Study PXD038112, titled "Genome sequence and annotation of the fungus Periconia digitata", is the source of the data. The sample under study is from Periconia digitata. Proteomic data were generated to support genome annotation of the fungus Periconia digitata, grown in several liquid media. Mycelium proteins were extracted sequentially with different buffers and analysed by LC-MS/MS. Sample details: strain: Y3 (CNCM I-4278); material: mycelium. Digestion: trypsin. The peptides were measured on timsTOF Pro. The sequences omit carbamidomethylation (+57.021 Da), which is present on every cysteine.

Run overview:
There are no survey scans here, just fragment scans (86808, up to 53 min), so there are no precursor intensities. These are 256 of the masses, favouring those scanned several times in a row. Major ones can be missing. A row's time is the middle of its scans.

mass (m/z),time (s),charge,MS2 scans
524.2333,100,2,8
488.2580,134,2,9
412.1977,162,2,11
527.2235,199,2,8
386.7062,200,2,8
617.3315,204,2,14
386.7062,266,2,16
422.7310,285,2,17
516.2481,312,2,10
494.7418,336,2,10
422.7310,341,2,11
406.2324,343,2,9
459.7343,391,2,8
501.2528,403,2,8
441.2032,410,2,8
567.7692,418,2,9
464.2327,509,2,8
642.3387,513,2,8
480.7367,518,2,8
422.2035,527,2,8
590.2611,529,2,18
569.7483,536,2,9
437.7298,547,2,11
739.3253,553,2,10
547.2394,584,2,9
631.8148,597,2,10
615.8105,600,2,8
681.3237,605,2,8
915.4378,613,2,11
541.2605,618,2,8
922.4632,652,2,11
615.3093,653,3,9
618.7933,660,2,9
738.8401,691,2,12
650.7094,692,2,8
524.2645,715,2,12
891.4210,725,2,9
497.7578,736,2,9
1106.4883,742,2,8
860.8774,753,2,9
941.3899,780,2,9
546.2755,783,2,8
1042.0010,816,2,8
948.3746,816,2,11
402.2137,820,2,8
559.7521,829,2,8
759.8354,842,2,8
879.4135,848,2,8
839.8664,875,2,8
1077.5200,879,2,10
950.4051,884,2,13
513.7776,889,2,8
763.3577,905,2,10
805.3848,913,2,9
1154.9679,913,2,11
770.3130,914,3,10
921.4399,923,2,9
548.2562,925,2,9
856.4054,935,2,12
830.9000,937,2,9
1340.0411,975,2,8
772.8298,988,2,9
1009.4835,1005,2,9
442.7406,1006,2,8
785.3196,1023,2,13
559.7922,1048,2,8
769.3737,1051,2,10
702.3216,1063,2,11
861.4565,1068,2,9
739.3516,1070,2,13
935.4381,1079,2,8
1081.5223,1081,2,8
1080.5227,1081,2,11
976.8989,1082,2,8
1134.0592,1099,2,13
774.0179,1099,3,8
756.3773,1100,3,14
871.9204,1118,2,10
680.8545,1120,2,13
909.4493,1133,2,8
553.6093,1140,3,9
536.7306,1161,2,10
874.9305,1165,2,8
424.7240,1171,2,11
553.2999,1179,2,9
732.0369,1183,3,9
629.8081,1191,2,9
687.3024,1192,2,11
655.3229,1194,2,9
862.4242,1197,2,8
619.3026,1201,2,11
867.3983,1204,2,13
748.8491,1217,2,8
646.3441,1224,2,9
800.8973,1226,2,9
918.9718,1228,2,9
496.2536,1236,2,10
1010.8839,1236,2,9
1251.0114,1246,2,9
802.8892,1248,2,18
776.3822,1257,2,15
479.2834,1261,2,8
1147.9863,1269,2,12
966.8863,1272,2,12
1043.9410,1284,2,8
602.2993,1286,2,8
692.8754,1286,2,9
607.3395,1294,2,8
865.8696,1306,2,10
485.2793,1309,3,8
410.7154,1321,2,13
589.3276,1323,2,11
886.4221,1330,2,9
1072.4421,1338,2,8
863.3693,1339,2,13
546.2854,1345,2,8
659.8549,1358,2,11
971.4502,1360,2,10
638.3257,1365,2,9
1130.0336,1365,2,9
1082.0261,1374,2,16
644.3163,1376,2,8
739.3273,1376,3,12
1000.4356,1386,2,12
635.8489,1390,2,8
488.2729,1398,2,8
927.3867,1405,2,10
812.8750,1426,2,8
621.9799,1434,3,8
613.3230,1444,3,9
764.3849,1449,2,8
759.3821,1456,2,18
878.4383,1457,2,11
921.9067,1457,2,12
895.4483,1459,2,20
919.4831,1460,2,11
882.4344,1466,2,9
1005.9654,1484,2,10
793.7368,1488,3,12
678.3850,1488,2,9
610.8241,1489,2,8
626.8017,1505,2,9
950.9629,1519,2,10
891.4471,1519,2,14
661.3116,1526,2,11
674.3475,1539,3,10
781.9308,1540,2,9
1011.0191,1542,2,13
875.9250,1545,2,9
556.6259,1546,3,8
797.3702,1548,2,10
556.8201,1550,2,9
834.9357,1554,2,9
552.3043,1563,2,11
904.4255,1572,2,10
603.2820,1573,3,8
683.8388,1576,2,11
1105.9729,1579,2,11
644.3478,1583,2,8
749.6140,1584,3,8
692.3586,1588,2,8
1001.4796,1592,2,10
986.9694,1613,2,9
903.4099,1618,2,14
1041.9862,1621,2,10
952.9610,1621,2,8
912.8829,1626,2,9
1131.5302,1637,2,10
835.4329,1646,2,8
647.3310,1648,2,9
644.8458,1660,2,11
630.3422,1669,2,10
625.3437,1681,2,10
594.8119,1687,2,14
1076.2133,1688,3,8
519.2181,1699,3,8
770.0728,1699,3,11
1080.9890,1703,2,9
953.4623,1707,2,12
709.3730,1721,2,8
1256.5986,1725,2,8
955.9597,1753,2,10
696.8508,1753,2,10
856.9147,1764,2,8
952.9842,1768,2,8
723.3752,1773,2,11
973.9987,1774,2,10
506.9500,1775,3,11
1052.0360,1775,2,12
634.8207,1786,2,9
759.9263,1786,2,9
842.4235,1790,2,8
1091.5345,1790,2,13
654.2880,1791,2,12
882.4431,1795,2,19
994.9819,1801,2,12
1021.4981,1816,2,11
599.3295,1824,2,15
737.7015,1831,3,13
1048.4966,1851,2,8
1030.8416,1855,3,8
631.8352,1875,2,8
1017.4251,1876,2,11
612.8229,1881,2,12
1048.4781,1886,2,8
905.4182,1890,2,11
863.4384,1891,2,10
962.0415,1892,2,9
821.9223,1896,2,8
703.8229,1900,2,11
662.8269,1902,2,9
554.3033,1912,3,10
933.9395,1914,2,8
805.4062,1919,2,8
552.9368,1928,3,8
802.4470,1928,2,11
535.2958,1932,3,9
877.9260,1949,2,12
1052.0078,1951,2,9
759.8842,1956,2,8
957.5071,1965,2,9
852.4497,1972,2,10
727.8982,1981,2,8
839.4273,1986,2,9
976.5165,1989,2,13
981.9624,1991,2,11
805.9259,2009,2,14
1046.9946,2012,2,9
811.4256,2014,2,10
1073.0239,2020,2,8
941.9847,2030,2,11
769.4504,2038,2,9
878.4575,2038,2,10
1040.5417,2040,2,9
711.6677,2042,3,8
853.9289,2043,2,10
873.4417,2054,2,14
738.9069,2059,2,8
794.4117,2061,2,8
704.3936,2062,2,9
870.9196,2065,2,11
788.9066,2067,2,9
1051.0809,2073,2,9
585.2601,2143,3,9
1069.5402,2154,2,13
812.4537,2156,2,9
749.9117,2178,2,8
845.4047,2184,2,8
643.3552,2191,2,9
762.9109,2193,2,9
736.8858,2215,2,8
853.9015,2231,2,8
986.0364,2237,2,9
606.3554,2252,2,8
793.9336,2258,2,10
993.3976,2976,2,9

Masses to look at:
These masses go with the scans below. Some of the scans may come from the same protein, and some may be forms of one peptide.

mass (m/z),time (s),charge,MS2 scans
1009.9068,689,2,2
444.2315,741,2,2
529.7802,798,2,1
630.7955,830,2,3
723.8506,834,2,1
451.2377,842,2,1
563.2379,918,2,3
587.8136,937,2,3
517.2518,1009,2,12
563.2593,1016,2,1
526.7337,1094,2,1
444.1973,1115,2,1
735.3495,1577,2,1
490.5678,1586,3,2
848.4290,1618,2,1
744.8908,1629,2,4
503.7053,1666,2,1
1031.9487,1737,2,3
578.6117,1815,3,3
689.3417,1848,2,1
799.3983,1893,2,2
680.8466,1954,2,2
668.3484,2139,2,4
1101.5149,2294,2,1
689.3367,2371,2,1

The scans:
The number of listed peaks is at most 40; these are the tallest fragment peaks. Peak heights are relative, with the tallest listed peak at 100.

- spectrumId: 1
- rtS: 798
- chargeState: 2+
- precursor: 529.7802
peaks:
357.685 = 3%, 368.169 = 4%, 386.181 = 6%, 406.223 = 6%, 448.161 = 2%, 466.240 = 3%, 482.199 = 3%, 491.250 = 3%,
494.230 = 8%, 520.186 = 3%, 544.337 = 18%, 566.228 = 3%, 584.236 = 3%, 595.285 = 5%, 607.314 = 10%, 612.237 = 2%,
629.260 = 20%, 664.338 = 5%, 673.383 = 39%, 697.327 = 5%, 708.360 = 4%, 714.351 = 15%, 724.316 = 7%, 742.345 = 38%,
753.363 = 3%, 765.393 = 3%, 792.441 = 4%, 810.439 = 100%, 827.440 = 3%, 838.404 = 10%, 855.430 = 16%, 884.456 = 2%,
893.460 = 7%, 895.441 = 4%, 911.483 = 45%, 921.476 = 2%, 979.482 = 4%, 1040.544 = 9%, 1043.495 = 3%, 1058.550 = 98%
Best match: FTHENLLGK - 0.99
Annotated peaks:
544.337  y(5)
673.383  y(6)
810.439  y(7)
911.483  y(8)
386.181  b(3)
629.260  b(5)
742.345  b(6)
855.430  b(7)
792.441  y(7)-H2O
893.460  y(8)-H2O
368.169  b(3)-H2O
612.237  b(5)-NH3
838.404  b(7)-NH3
714.351  a(6)
1058.550  precursor
494.230  int. HENL

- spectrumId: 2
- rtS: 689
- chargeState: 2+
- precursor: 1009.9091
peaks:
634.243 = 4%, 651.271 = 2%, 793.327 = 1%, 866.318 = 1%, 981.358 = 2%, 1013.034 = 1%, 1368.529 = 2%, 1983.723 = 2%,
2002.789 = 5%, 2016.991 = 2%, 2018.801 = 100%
Best match: GASGYNTPQYNNNECSDK - 0.60
Annotated peaks:
866.318  y(7)
1368.529  y(11)
651.271  b(7)
634.243  b(7)-NH3

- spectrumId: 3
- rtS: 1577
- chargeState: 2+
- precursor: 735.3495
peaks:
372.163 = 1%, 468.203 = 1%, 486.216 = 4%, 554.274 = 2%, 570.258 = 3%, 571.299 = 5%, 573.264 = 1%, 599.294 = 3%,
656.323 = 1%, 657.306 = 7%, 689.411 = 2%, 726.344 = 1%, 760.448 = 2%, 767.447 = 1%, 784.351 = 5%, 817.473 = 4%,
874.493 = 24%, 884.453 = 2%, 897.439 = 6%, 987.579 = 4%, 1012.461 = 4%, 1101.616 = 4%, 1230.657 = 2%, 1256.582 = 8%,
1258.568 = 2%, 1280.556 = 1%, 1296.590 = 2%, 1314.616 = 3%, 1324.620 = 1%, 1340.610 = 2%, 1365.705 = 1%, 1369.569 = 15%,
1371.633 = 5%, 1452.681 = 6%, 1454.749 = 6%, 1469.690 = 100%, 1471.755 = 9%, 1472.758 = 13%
Best match: VGGPFDLVDHDGNK - 0.90
Annotated peaks:
570.258  y(5)
784.351  y(7)
897.439  y(8)
1012.461  y(9)
1256.582  y(11)
657.306  y(12)++
573.264  b(6)
1296.590  y(12)-NH3
726.344  precursor-H2O++
1469.690  precursor

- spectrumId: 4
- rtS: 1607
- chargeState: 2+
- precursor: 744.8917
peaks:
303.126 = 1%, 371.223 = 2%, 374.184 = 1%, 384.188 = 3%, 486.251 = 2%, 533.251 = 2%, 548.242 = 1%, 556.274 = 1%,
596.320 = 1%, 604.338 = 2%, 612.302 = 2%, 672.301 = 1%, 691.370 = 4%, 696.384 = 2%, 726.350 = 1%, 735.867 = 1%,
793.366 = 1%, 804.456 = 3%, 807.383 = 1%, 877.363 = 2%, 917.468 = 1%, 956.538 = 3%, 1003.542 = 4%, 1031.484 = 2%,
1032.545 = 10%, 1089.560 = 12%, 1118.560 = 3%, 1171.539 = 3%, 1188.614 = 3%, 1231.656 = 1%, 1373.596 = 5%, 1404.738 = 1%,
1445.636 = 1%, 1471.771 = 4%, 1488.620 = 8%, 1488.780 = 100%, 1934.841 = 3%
Best match: KEIDPIFIPSSDK - 0.90
Annotated peaks:
533.251  y(5)
1003.542  y(9)
1118.560  y(10)
1231.656  y(11)
371.223  b(3)
486.251  b(4)
696.384  b(6)
956.538  b(8)
1488.780  precursor
Likely co-fragmented peptide: SGGTVGPMLSSATGIR, 2+, precursor 745.88. Ions: b(4) 303.126, y(6) 604.338, y(7) 691.370, y(10) 1032.545, y(11) 1089.560

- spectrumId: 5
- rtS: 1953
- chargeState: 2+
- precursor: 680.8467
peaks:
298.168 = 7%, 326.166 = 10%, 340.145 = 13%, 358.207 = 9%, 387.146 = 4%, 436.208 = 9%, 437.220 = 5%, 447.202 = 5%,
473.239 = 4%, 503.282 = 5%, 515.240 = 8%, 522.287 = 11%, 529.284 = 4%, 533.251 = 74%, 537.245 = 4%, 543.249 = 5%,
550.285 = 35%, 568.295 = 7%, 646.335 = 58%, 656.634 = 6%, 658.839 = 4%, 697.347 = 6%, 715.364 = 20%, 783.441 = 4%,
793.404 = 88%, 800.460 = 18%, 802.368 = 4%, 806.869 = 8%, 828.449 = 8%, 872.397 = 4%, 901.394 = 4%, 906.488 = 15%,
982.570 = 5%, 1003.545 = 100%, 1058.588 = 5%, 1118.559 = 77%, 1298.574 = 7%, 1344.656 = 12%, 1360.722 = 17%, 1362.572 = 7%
Relative to scan 4, this peptide measures about 128.09 Da lighter. Recurring here: scan 4's y(5), y(9) and y(10). Shifted by that mass: that scan's b(6) to 568.295 (b(5) here), b(8) to 828.449 (b(7) here).
Best match: EIDPIFIPSSDK - 0.99
Annotated peaks:
436.208  y(4)
533.251  y(5)
646.335  y(6)
793.404  y(7)
906.488  y(8)
1003.545  y(9)
1118.559  y(10)
568.295  b(5)
715.364  b(6)
828.449  b(7)
515.240  y(5)-H2O
340.145  b(3)-H2O
550.285  b(5)-H2O
697.347  b(6)-H2O
387.146  int. PSSD
473.239  int. DPIF

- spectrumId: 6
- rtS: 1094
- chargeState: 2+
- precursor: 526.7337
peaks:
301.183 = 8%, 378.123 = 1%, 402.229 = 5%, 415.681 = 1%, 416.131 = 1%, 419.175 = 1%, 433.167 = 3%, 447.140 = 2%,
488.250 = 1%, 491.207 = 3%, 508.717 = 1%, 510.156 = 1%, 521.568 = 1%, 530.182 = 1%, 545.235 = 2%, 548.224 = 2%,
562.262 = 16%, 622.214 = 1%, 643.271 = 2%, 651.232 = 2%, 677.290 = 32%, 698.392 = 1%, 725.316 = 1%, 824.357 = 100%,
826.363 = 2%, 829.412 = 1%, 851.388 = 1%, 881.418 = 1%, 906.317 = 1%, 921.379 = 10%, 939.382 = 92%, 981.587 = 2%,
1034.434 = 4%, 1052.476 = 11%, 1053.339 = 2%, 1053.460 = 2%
Best match: IDFDCTPGK - 0.99
Annotated peaks:
301.183  y(3)
402.229  y(4)
562.262  y(5)
677.290  y(6)
824.357  y(7)
939.382  y(8)
491.207  b(4)
651.232  b(5)
545.235  y(5)-NH3
921.379  y(8)-H2O
378.123  int. DFD

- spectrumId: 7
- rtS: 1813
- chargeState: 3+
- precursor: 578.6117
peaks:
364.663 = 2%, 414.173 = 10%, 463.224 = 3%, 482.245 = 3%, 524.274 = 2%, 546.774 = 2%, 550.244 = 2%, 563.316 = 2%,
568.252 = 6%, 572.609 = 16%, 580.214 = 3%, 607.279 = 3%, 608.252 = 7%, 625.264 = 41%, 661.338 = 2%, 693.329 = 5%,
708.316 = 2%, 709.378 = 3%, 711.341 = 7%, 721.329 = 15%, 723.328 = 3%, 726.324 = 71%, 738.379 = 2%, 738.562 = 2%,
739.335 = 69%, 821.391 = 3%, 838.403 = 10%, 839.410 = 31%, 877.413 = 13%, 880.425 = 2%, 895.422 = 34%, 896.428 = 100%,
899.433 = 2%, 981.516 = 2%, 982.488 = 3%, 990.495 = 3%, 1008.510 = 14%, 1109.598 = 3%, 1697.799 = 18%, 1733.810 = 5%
Best match: EFHPDIVGLTGEYEK - 0.90
Annotated peaks:
568.252  y(4)
726.324  y(6)
839.410  y(7)
896.428  y(8)
414.173  b(3)
739.335  b(6)
838.403  b(7)
895.422  b(8)
1008.510  b(9)
550.244  y(4)-H2O
708.316  y(6)-H2O
821.391  y(7)-H2O
721.329  b(6)-H2O
877.413  b(8)-H2O
990.495  b(9)-H2O
711.341  a(6)
572.609  precursor-H2O+++
463.224  int. HPDI

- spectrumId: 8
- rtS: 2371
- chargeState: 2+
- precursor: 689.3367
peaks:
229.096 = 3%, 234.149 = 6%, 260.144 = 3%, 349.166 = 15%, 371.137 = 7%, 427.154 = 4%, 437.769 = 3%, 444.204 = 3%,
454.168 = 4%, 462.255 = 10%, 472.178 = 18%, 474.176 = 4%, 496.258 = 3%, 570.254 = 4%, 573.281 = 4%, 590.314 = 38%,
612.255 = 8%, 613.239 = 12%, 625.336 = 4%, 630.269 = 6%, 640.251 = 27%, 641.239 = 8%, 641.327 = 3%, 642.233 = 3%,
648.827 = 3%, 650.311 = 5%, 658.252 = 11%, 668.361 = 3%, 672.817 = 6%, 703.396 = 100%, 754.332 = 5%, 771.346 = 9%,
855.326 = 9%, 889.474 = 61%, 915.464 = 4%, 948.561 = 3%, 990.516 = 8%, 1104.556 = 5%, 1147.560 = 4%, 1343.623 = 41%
Best match: CLNTWIQIDSK - 0.99
Annotated peaks:
234.149  y(2)
349.166  y(3)
462.255  y(4)
590.314  y(5)
703.396  y(6)
889.474  y(7)
990.516  y(8)
1104.556  y(9)
573.281  y(5)-NH3
371.137  b(3)-NH3
472.178  b(4)-NH3
771.346  b(6)-NH3
444.204  int. QIDS

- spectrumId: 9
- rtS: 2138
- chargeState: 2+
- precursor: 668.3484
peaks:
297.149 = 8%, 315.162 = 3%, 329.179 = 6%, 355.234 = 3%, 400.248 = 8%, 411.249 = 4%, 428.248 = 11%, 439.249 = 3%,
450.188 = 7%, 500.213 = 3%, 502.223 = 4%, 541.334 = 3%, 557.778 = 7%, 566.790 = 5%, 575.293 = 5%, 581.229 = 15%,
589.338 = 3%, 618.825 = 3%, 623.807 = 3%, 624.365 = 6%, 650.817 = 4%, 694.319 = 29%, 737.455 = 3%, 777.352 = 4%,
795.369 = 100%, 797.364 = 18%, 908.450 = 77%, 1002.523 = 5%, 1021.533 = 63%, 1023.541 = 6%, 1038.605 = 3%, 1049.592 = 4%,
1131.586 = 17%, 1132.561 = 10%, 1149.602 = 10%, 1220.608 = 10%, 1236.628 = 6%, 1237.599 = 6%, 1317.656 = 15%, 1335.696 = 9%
Best match: TVNLIKEEMMK - 0.85
Annotated peaks:
795.369  y(6)
908.450  y(7)
1021.533  y(8)
315.162  b(3)
428.248  b(4)
541.334  b(5)
777.352  y(6)-H2O
1335.696  precursor

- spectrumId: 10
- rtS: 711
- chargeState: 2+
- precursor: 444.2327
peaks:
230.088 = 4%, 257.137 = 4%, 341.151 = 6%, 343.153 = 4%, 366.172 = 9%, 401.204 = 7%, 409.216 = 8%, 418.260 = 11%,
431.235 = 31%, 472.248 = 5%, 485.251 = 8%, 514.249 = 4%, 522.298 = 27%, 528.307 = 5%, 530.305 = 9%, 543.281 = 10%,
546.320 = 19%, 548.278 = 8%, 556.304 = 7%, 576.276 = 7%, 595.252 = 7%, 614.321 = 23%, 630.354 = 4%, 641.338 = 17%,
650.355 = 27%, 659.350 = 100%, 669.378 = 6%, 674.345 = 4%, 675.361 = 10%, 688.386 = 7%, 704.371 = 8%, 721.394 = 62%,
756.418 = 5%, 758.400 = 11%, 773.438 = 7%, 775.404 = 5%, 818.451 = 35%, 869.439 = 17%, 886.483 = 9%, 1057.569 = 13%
Best match: EVEVHFK - 0.65
Annotated peaks:
431.235  y(3)
530.305  y(4)
659.350  y(5)
641.338  y(5)-H2O
576.276  b(5)-H2O

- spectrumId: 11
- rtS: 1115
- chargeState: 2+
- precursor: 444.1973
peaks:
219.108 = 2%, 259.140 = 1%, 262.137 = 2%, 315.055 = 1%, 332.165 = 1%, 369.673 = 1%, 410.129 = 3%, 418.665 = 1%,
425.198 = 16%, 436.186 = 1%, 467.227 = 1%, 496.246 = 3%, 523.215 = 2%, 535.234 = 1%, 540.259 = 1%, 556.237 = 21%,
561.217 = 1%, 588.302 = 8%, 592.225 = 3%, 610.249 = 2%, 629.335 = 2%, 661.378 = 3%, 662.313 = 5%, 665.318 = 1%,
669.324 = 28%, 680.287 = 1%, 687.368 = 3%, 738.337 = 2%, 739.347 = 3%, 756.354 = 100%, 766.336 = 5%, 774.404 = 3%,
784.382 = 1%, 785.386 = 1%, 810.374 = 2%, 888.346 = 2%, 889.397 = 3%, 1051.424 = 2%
Best match: MSLMYDK - 0.99
Annotated peaks:
262.137  y(2)
425.198  y(3)
556.237  y(4)
669.324  y(5)
756.354  y(6)
332.165  b(3)
738.337  y(6)-H2O
369.673  y(6)-H2O++
523.215  int. LMYD

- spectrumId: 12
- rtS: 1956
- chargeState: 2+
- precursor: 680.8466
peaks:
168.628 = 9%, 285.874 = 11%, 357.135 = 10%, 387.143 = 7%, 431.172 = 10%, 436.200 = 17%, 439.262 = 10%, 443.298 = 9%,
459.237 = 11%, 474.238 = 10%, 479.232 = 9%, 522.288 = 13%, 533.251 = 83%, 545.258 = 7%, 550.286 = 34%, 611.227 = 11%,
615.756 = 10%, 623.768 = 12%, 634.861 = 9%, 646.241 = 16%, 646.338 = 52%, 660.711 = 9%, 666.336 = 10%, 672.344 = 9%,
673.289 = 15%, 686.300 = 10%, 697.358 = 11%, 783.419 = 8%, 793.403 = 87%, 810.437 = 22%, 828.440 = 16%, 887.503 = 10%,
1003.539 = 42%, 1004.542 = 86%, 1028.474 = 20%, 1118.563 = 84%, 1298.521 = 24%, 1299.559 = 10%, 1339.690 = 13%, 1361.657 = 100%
Same precursor as scan 5 and at about the same time. Shared peaks include that scan's b(7), y(4), y(5), y(6), y(7), y(9) and y(10).
Best match: EIDPIFIPSSDK - 0.99
Annotated peaks:
436.200  y(4)
533.251  y(5)
646.338  y(6)
793.403  y(7)
1003.539  y(9)
1118.563  y(10)
828.440  b(7)
550.286  b(5)-H2O
697.358  b(6)-H2O
810.437  b(7)-H2O

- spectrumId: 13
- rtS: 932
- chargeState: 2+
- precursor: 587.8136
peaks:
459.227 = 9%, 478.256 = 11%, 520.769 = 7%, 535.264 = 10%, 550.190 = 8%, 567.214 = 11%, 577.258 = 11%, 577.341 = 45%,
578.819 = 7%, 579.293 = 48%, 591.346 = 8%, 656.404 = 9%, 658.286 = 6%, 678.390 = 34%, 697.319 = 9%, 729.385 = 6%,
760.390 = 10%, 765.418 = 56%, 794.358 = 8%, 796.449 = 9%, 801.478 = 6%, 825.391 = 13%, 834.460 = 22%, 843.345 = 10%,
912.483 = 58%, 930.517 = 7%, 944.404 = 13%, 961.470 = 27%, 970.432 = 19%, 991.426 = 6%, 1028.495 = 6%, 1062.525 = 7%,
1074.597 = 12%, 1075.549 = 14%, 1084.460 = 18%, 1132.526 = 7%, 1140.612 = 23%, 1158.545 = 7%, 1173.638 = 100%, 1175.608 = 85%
Best match: VYFSTPPHVK - 0.95
Annotated peaks:
577.341  y(5)
678.390  y(6)
765.418  y(7)
912.483  y(8)
1075.549  y(9)
579.293  precursor-NH3++

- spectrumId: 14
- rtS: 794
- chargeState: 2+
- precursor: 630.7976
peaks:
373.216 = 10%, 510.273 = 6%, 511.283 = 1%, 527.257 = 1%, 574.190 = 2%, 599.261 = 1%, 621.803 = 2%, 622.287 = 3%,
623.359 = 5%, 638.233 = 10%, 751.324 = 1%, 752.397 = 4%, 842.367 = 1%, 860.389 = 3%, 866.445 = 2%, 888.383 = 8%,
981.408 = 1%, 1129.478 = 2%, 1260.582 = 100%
Best match: [-17.0265]-QPADNELHPTR - 0.99
Annotated peaks:
373.216  y(3)
510.273  y(4)
623.359  y(5)
752.397  y(6)
866.445  y(7)
638.233  b(6)
751.324  b(7)
888.383  b(8)
860.389  a(8)
621.803  precursor-H2O++
622.287  precursor-NH3++
1260.582  precursor

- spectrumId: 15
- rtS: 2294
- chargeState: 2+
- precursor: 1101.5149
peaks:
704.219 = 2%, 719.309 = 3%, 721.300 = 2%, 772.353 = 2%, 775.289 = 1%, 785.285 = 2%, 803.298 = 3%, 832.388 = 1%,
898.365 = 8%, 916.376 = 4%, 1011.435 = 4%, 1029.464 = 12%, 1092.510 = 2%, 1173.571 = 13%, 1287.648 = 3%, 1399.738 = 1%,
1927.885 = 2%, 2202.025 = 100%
Best match: EQCGNDVLLPIMITCDPAR - 0.90
Annotated peaks:
719.309  y(6)
832.388  y(7)
1173.571  y(10)
1399.738  y(12)
704.219  b(6)
803.298  b(7)
916.376  b(8)
1029.464  b(9)
1927.885  y(17)-NH3
785.285  b(7)-H2O
898.365  b(8)-H2O
1092.510  precursor-H2O++
2202.025  precursor

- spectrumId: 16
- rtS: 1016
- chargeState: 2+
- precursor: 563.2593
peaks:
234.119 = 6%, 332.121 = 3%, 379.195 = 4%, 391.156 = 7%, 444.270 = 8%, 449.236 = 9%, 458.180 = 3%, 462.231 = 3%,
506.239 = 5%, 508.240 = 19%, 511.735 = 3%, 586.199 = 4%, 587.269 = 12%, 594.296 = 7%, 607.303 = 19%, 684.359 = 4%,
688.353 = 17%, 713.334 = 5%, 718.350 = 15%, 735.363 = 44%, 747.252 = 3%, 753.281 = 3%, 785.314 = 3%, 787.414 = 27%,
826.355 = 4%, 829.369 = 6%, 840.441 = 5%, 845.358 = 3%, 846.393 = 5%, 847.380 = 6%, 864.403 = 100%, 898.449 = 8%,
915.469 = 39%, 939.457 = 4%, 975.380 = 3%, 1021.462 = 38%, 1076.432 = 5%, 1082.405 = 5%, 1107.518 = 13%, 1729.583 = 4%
Best match: NFEQVETMK - 0.99
Annotated peaks:
379.195  y(3)
508.240  y(4)
607.303  y(5)
735.363  y(6)
864.403  y(7)
506.239  y(8)++
391.156  b(3)
846.393  y(7)-H2O
847.380  y(7)-NH3
234.119  a(2)

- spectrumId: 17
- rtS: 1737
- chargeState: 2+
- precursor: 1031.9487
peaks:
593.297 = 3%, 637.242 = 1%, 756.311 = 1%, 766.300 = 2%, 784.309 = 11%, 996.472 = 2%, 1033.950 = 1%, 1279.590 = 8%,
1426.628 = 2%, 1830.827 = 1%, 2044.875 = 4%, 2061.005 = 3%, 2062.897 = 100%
Best match: GETADYFPADGSSATPSFSR - 0.60
Annotated peaks:
593.297  y(5)
996.472  y(10)
1279.590  y(13)
1426.628  y(14)
637.242  b(6)
784.309  b(7)
766.300  b(7)-H2O
756.311  a(7)
2062.897  precursor

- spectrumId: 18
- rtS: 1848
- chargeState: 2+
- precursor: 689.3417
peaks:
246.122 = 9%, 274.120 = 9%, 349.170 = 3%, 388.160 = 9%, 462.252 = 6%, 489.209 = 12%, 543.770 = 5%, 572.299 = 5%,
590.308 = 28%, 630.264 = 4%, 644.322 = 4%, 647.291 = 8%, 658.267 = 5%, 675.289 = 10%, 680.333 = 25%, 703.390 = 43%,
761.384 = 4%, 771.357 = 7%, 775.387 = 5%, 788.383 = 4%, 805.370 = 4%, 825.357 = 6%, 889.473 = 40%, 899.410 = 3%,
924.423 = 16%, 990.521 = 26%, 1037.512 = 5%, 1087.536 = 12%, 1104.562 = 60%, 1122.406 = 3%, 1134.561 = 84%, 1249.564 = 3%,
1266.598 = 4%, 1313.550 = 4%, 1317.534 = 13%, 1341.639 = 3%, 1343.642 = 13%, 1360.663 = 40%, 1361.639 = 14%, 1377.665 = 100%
The same precursor as scan 8, but 9 min earlier. The peaks in common include that scan's y(3), y(4), y(5), y(6), y(7), y(8) and y(9).
Best match: CLNTWIQIDSK - 0.99
Annotated peaks:
349.170  y(3)
462.252  y(4)
590.308  y(5)
703.390  y(6)
889.473  y(7)
990.521  y(8)
1104.562  y(9)
274.120  b(2)
388.160  b(3)
489.209  b(4)
675.289  b(5)
572.299  y(5)-H2O
1087.536  y(9)-NH3
658.267  b(5)-NH3
899.410  b(7)-NH3
246.122  a(2)
647.291  a(5)
680.333  precursor-H2O++
1377.665  precursor

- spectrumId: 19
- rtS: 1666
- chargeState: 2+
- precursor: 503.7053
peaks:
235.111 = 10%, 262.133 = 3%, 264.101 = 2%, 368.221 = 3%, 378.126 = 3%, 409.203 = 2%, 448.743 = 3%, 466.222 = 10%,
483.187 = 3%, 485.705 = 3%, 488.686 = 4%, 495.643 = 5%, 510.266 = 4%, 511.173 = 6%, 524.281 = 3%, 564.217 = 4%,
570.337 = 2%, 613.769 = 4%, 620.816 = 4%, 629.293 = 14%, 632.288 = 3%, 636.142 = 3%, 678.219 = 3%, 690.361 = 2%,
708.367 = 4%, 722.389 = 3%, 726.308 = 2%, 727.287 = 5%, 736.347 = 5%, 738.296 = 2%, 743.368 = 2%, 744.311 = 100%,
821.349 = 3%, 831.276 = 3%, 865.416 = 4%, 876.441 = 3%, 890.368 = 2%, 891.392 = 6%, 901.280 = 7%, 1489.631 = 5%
Best match: DFDYGDFK - 0.99
Annotated peaks:
409.203  y(3)
466.222  y(4)
629.293  y(5)
744.311  y(6)
891.392  y(7)
378.126  b(3)
726.308  y(6)-H2O
727.287  y(6)-NH3
235.111  a(2)

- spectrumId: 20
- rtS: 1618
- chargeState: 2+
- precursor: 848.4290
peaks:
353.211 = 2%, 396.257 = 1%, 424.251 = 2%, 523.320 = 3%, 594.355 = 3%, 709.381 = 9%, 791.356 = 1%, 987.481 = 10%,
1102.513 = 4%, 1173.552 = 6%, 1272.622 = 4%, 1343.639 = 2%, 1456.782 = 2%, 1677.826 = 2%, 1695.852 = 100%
Best match: PAAIAVADPVDSVNNSR - 0.90
Annotated peaks:
791.356  y(7)
987.481  y(9)
1102.513  y(10)
1173.552  y(11)
1272.622  y(12)
1343.639  y(13)
353.211  b(4)
424.251  b(5)
523.320  b(6)
594.355  b(7)
709.381  b(8)
396.257  a(5)
1695.852  precursor

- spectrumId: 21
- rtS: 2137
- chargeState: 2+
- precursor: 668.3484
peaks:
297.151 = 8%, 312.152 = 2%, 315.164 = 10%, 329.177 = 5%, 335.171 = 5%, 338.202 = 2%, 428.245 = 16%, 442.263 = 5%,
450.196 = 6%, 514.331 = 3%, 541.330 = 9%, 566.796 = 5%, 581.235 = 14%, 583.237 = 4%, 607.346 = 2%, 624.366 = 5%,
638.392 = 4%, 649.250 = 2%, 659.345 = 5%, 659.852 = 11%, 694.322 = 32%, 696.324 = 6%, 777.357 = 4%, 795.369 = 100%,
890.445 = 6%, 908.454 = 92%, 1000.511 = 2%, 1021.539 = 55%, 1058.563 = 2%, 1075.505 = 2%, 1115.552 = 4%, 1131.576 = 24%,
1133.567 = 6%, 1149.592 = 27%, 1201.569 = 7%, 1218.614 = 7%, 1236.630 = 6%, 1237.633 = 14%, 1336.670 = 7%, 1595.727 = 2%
Same precursor as scan 9 and at about the same time. The peaks in common include that scan's b(3), b(4), b(5), y(6), y(7) and y(8).
Best match: TVNLIKEEMMK - 0.85
Annotated peaks:
795.369  y(6)
908.454  y(7)
1021.539  y(8)
315.164  b(3)
428.245  b(4)
541.330  b(5)
777.357  y(6)-H2O
890.445  y(7)-H2O
297.151  b(3)-H2O
659.345  precursor-H2O++

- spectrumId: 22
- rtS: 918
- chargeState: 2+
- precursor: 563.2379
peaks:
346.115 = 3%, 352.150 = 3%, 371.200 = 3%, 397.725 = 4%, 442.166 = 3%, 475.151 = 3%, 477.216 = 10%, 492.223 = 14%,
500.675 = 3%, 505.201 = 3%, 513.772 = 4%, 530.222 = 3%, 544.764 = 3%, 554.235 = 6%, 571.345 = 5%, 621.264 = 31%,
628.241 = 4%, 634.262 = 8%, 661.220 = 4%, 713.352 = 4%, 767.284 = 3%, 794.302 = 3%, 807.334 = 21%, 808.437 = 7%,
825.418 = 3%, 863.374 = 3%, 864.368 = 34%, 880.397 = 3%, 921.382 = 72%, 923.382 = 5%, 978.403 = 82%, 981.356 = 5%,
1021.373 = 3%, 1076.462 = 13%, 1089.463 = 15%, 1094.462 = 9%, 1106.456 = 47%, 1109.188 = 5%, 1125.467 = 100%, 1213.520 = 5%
Best match: FGGGWECANK - 0.99
Annotated peaks:
492.223  y(4)
621.264  y(5)
807.334  y(6)
864.368  y(7)
921.382  y(8)
978.403  y(9)
634.262  b(6)
794.302  b(7)
554.235  precursor-H2O++
346.115  int. CAN

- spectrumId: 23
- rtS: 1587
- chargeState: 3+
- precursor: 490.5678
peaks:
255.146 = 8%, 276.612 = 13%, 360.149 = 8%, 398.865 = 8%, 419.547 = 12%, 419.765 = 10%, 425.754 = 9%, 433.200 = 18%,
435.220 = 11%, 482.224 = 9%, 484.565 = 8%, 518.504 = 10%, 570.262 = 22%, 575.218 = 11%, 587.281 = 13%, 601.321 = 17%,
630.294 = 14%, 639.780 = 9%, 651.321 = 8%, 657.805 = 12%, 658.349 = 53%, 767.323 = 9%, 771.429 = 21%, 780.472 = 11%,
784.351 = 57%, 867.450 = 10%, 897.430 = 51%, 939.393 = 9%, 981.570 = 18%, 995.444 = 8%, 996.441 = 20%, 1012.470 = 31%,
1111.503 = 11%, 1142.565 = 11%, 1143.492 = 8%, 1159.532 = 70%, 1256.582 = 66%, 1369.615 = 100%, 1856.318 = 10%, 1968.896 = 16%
The same neutral mass as scan 3, in a different charge state and at about the same time. Shared peaks include that scan's y(5), y(7), y(8), y(9) and y(11).
Best match: VGGPFDLVDHDGNK - 0.99
Annotated peaks:
433.200  y(4)
570.262  y(5)
784.351  y(7)
897.430  y(8)
1012.470  y(9)
1159.532  y(10)
1256.582  y(11)
767.323  y(7)-NH3
995.444  y(9)-NH3
484.565  precursor-H2O+++

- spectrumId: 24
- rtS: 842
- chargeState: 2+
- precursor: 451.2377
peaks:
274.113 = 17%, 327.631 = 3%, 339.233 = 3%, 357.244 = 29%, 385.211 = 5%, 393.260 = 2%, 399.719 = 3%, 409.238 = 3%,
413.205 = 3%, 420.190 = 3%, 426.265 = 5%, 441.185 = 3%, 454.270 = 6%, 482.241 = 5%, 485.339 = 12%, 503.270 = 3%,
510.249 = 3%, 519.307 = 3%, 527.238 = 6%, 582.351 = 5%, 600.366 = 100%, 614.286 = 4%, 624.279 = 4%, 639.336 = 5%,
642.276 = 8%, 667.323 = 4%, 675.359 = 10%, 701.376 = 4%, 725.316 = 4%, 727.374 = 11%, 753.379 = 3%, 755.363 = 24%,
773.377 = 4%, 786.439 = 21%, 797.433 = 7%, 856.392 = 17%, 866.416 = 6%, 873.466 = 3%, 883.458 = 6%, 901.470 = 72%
Best match: DWDKPLK - 0.99
Annotated peaks:
357.244  y(3)
485.339  y(4)
600.366  y(5)
786.439  y(6)
642.276  b(5)
755.363  b(6)
339.233  y(3)-H2O
582.351  y(5)-H2O
385.211  y(6)-NH3++
274.113  a(2)
614.286  a(5)
901.470  precursor

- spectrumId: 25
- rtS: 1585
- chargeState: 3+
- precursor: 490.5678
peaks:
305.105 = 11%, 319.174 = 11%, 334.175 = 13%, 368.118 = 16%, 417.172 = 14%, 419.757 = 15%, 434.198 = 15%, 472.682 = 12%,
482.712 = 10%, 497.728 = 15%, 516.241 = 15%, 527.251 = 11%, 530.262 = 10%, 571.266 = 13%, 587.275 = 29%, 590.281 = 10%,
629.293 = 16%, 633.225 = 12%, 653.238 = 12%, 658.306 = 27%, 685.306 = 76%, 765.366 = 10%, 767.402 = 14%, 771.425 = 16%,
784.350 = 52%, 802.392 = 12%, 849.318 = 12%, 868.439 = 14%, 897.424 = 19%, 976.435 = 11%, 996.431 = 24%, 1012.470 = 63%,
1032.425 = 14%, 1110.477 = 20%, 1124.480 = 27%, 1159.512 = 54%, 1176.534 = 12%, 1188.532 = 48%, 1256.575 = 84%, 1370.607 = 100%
The same precursor as scan 23 and at about the same time. The peaks in common include scan 23's y(7), y(9) and y(11).
Best match: VGGPFDLVDHDGNK - 0.90
Annotated peaks:
784.350  y(7)
1012.470  y(9)
1256.575  y(11)
1370.607  y(13)
497.728  y(9)-H2O++
571.266  y(10)-H2O++
767.402  b(8)-H2O
368.118  int. DHD

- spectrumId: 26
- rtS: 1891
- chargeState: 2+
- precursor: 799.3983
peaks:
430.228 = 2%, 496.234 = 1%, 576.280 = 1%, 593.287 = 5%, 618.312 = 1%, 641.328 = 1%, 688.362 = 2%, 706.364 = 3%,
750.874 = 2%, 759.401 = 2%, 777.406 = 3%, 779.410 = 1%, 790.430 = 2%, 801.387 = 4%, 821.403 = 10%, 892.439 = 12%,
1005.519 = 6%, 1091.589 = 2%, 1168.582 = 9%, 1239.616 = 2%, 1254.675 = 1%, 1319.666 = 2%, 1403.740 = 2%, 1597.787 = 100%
Best match: SGTLAYLAPEVYEGK - 0.90
Annotated peaks:
496.234  y(4)
821.403  y(7)
892.439  y(8)
1005.519  y(9)
1168.582  y(10)
1239.616  y(11)
430.228  b(5)
593.287  b(6)
706.364  b(7)
777.406  b(8)
576.280  y(10)-NH3++
688.362  b(7)-H2O
759.401  b(8)-H2O

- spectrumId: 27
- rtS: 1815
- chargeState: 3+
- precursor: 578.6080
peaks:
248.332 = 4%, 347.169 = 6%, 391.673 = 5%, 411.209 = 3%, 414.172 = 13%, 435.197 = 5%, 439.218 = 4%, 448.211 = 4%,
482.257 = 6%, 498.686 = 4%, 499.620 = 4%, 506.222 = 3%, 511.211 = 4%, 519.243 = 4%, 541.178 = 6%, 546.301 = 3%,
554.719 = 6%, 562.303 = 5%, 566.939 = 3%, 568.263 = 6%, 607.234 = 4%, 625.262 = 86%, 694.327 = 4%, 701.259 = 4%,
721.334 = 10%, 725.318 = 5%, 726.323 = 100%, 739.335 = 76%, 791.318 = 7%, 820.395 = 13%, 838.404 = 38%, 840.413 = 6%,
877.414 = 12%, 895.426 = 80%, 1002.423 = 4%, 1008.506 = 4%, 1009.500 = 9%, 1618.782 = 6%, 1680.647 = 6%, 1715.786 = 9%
Same precursor as scan 7 and at about the same time. Shared peaks include that scan's b(3), b(6), b(7), b(8), b(9), y(4) and y(6).
Best match: EFHPDIVGLTGEYEK - 0.99
Annotated peaks:
439.218  y(3)
568.263  y(4)
726.323  y(6)
414.172  b(3)
739.335  b(6)
838.404  b(7)
895.426  b(8)
448.211  b(8)++
1008.506  b(9)
411.209  y(7)-H2O++
721.334  b(6)-H2O
820.395  b(7)-H2O
877.414  b(8)-H2O
482.257  int. PDIVG

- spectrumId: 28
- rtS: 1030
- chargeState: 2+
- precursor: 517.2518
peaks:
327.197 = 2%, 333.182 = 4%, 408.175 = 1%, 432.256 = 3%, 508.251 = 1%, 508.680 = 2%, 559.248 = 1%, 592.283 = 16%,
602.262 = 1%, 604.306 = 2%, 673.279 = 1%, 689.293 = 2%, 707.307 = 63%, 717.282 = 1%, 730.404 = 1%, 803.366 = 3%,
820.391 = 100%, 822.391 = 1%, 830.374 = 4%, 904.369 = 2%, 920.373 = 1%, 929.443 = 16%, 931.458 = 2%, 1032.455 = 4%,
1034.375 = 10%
Best match: NVIDCVASR - 0.99
Annotated peaks:
333.182  y(3)
432.256  y(4)
592.283  y(5)
707.307  y(6)
820.391  y(7)
327.197  b(3)
602.262  b(5)
689.293  y(6)-H2O
803.366  y(7)-NH3
508.251  precursor-H2O++

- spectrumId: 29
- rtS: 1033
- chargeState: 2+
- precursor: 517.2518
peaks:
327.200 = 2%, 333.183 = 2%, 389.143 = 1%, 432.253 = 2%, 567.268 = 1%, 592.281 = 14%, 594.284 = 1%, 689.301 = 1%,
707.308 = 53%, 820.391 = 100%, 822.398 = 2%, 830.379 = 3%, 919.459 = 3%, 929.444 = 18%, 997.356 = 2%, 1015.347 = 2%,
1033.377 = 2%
The same precursor as scan 28 and at about the same time. Recurring here: that scan's b(3), y(3), y(4), y(5), y(6) and y(7).
Best match: NVIDCVASR - 0.99
Annotated peaks:
333.183  y(3)
432.253  y(4)
592.281  y(5)
707.308  y(6)
820.391  y(7)
919.459  y(8)
327.200  b(3)
689.301  y(6)-H2O
389.143  int. IDC

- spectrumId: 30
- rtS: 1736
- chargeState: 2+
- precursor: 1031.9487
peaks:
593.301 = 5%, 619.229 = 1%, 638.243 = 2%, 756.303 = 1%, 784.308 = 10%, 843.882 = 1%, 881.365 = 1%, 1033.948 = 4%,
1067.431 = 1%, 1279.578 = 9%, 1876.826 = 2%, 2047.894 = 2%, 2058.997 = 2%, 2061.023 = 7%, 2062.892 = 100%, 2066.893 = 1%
Best match: GETADYFPADGSSATPSFSR - 0.90
Annotated peaks:
593.301  y(5)
1279.578  y(13)
1876.826  y(18)
784.308  b(7)
881.365  b(8)
1067.431  b(10)
843.882  y(16)-H2O++
619.229  b(6)-H2O
2062.892  precursor

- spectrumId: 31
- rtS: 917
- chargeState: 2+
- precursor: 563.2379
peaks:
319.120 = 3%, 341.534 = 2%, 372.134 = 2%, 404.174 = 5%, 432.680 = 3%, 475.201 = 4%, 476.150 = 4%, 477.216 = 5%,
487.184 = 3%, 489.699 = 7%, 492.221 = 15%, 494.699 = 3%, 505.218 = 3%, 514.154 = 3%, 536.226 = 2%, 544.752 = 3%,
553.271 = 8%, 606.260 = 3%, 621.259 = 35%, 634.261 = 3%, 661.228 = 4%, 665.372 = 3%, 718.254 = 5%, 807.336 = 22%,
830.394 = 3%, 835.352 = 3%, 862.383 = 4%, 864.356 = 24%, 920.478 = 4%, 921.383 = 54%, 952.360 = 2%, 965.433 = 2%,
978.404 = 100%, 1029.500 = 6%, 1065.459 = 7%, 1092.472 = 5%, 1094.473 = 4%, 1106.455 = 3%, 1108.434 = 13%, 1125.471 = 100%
Same precursor as scan 22 and at about the same time. Shared peaks include that scan's b(6), y(4), y(5), y(6), y(7), y(8) and y(9).
Best match: FGGGWECANK - 0.99
Annotated peaks:
492.221  y(4)
621.259  y(5)
807.336  y(6)
404.174  y(6)++
864.356  y(7)
432.680  y(7)++
921.383  y(8)
978.404  y(9)
489.699  y(9)++
505.218  b(5)
634.261  b(6)
475.201  y(4)-NH3
606.260  a(6)
1125.471  precursor

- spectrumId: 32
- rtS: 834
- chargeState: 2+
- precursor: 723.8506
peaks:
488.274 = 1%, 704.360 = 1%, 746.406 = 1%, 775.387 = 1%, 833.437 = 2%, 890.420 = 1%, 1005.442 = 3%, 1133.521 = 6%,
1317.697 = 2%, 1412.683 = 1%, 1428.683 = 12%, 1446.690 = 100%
Best match: EALKDDATDAEIR - 0.90
Annotated peaks:
488.274  y(4)
704.360  y(6)
775.387  y(7)
890.420  y(8)
1005.442  y(9)
1133.521  y(10)
1446.690  precursor

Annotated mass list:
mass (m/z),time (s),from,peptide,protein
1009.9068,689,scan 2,GASGYNTPQYNNNECSDK (uncertain),"CFEM domain-containing protein (A0A9W4XR70), if the peptide is right"
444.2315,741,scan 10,EVEVHFK (uncertain),"CFEM domain-containing protein (A0A9W4XR70), if the peptide is right"
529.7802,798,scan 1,FTHENLLGK,Uncharacterized protein (A0A9W4UKM6)
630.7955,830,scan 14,[-17.0265]-QPADNELHPTR,Uncharacterized protein (A0A9W4UA39)
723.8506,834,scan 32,EALKDDATDAEIR,Uncharacterized protein (A0A9W4UA39)
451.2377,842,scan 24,DWDKPLK,Uncharacterized protein (A0A9W4UKM6)
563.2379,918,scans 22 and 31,FGGGWECANK,CFEM domain-containing protein (A0A9W4XR70)
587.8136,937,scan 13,VYFSTPPHVK,Uncharacterized protein (A0A9W4UKM6)
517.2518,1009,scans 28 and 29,NVIDCVASR,CFEM domain-containing protein (A0A9W4XR70)
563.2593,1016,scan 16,NFEQVETMK,Exocyst complex component Sec6 (A0A9W4U3N6)
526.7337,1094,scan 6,IDFDCTPGK,CFEM domain-containing protein (A0A9W4XR70)
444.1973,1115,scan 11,MSLMYDK,Uncharacterized protein (A0A9W4UKM6)
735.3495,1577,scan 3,VGGPFDLVDHDGNK,Uncharacterized protein (A0A9W4UKM6)
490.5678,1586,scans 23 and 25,VGGPFDLVDHDGNK,Uncharacterized protein (A0A9W4UKM6)
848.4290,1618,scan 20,PAAIAVADPVDSVNNSR,Uncharacterized protein (A0A9W4UA39)
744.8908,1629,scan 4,KEIDPIFIPSSDK,Uncharacterized protein (A0A9W4UA39)
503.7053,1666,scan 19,DFDYGDFK,CFEM domain-containing protein (A0A9W4XR70)
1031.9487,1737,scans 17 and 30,GETADYFPADGSSATPSFSR,Uncharacterized protein (A0A9W4UA39)
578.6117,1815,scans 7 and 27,EFHPDIVGLTGEYEK,Uncharacterized protein (A0A9W4UKM6)
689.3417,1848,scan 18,CLNTWIQIDSK,CFEM domain-containing protein (A0A9W4XR70)
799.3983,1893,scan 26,SGTLAYLAPEVYEGK,Uncharacterized protein (A0A9W4UA39)
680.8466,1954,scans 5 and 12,EIDPIFIPSSDK,Uncharacterized protein (A0A9W4UA39)
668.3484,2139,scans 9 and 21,TVNLIKEEMMK,Exocyst complex component Sec6 (A0A9W4U3N6)
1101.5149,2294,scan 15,EQCGNDVLLPIMITCDPAR,Uncharacterized protein (A0A9W4UKM6)
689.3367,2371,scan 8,CLNTWIQIDSK,CFEM domain-containing protein (A0A9W4XR70)

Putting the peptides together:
- Scans 1, 3, 7, 11, 13, 15, 23, 24, 25 and 27: 7 peptides of Uncharacterized protein (PDIGIT_LOCUS10835, A0A9W4UKM6). These scans cover residues 128-150, 172-178, 181-199, 211-225, 235-244 and 289-295 of its 301 residues.
- Scans 4, 5, 12, 14, 20, 26, 30 and 32: 7 peptides of Uncharacterized protein (PDIGIT_LOCUS3505, A0A9W4UA39). These scans cover residues 177-191, 287-299, 329-341, 366-382, 406-416 and 453-472 of its 535 residues. Scan 17 may belong here too.
- Scans 6, 8, 18, 19, 22, 28, 29 and 31: 5 peptides of CFEM domain-containing protein (PDIGIT_LOCUS13822, A0A9W4XR70). These scans cover residues 373-390, 502-510, 743-753 and 772-780 of its 1002 residues. Scans 2 and 10 may belong here too.
- Scans 9, 16 and 21: 2 peptides of Exocyst complex component Sec6 (PDIGIT_LOCUS1223, A0A9W4U3N6). These scans cover residues 66-76 and 103-111 of its 759 residues.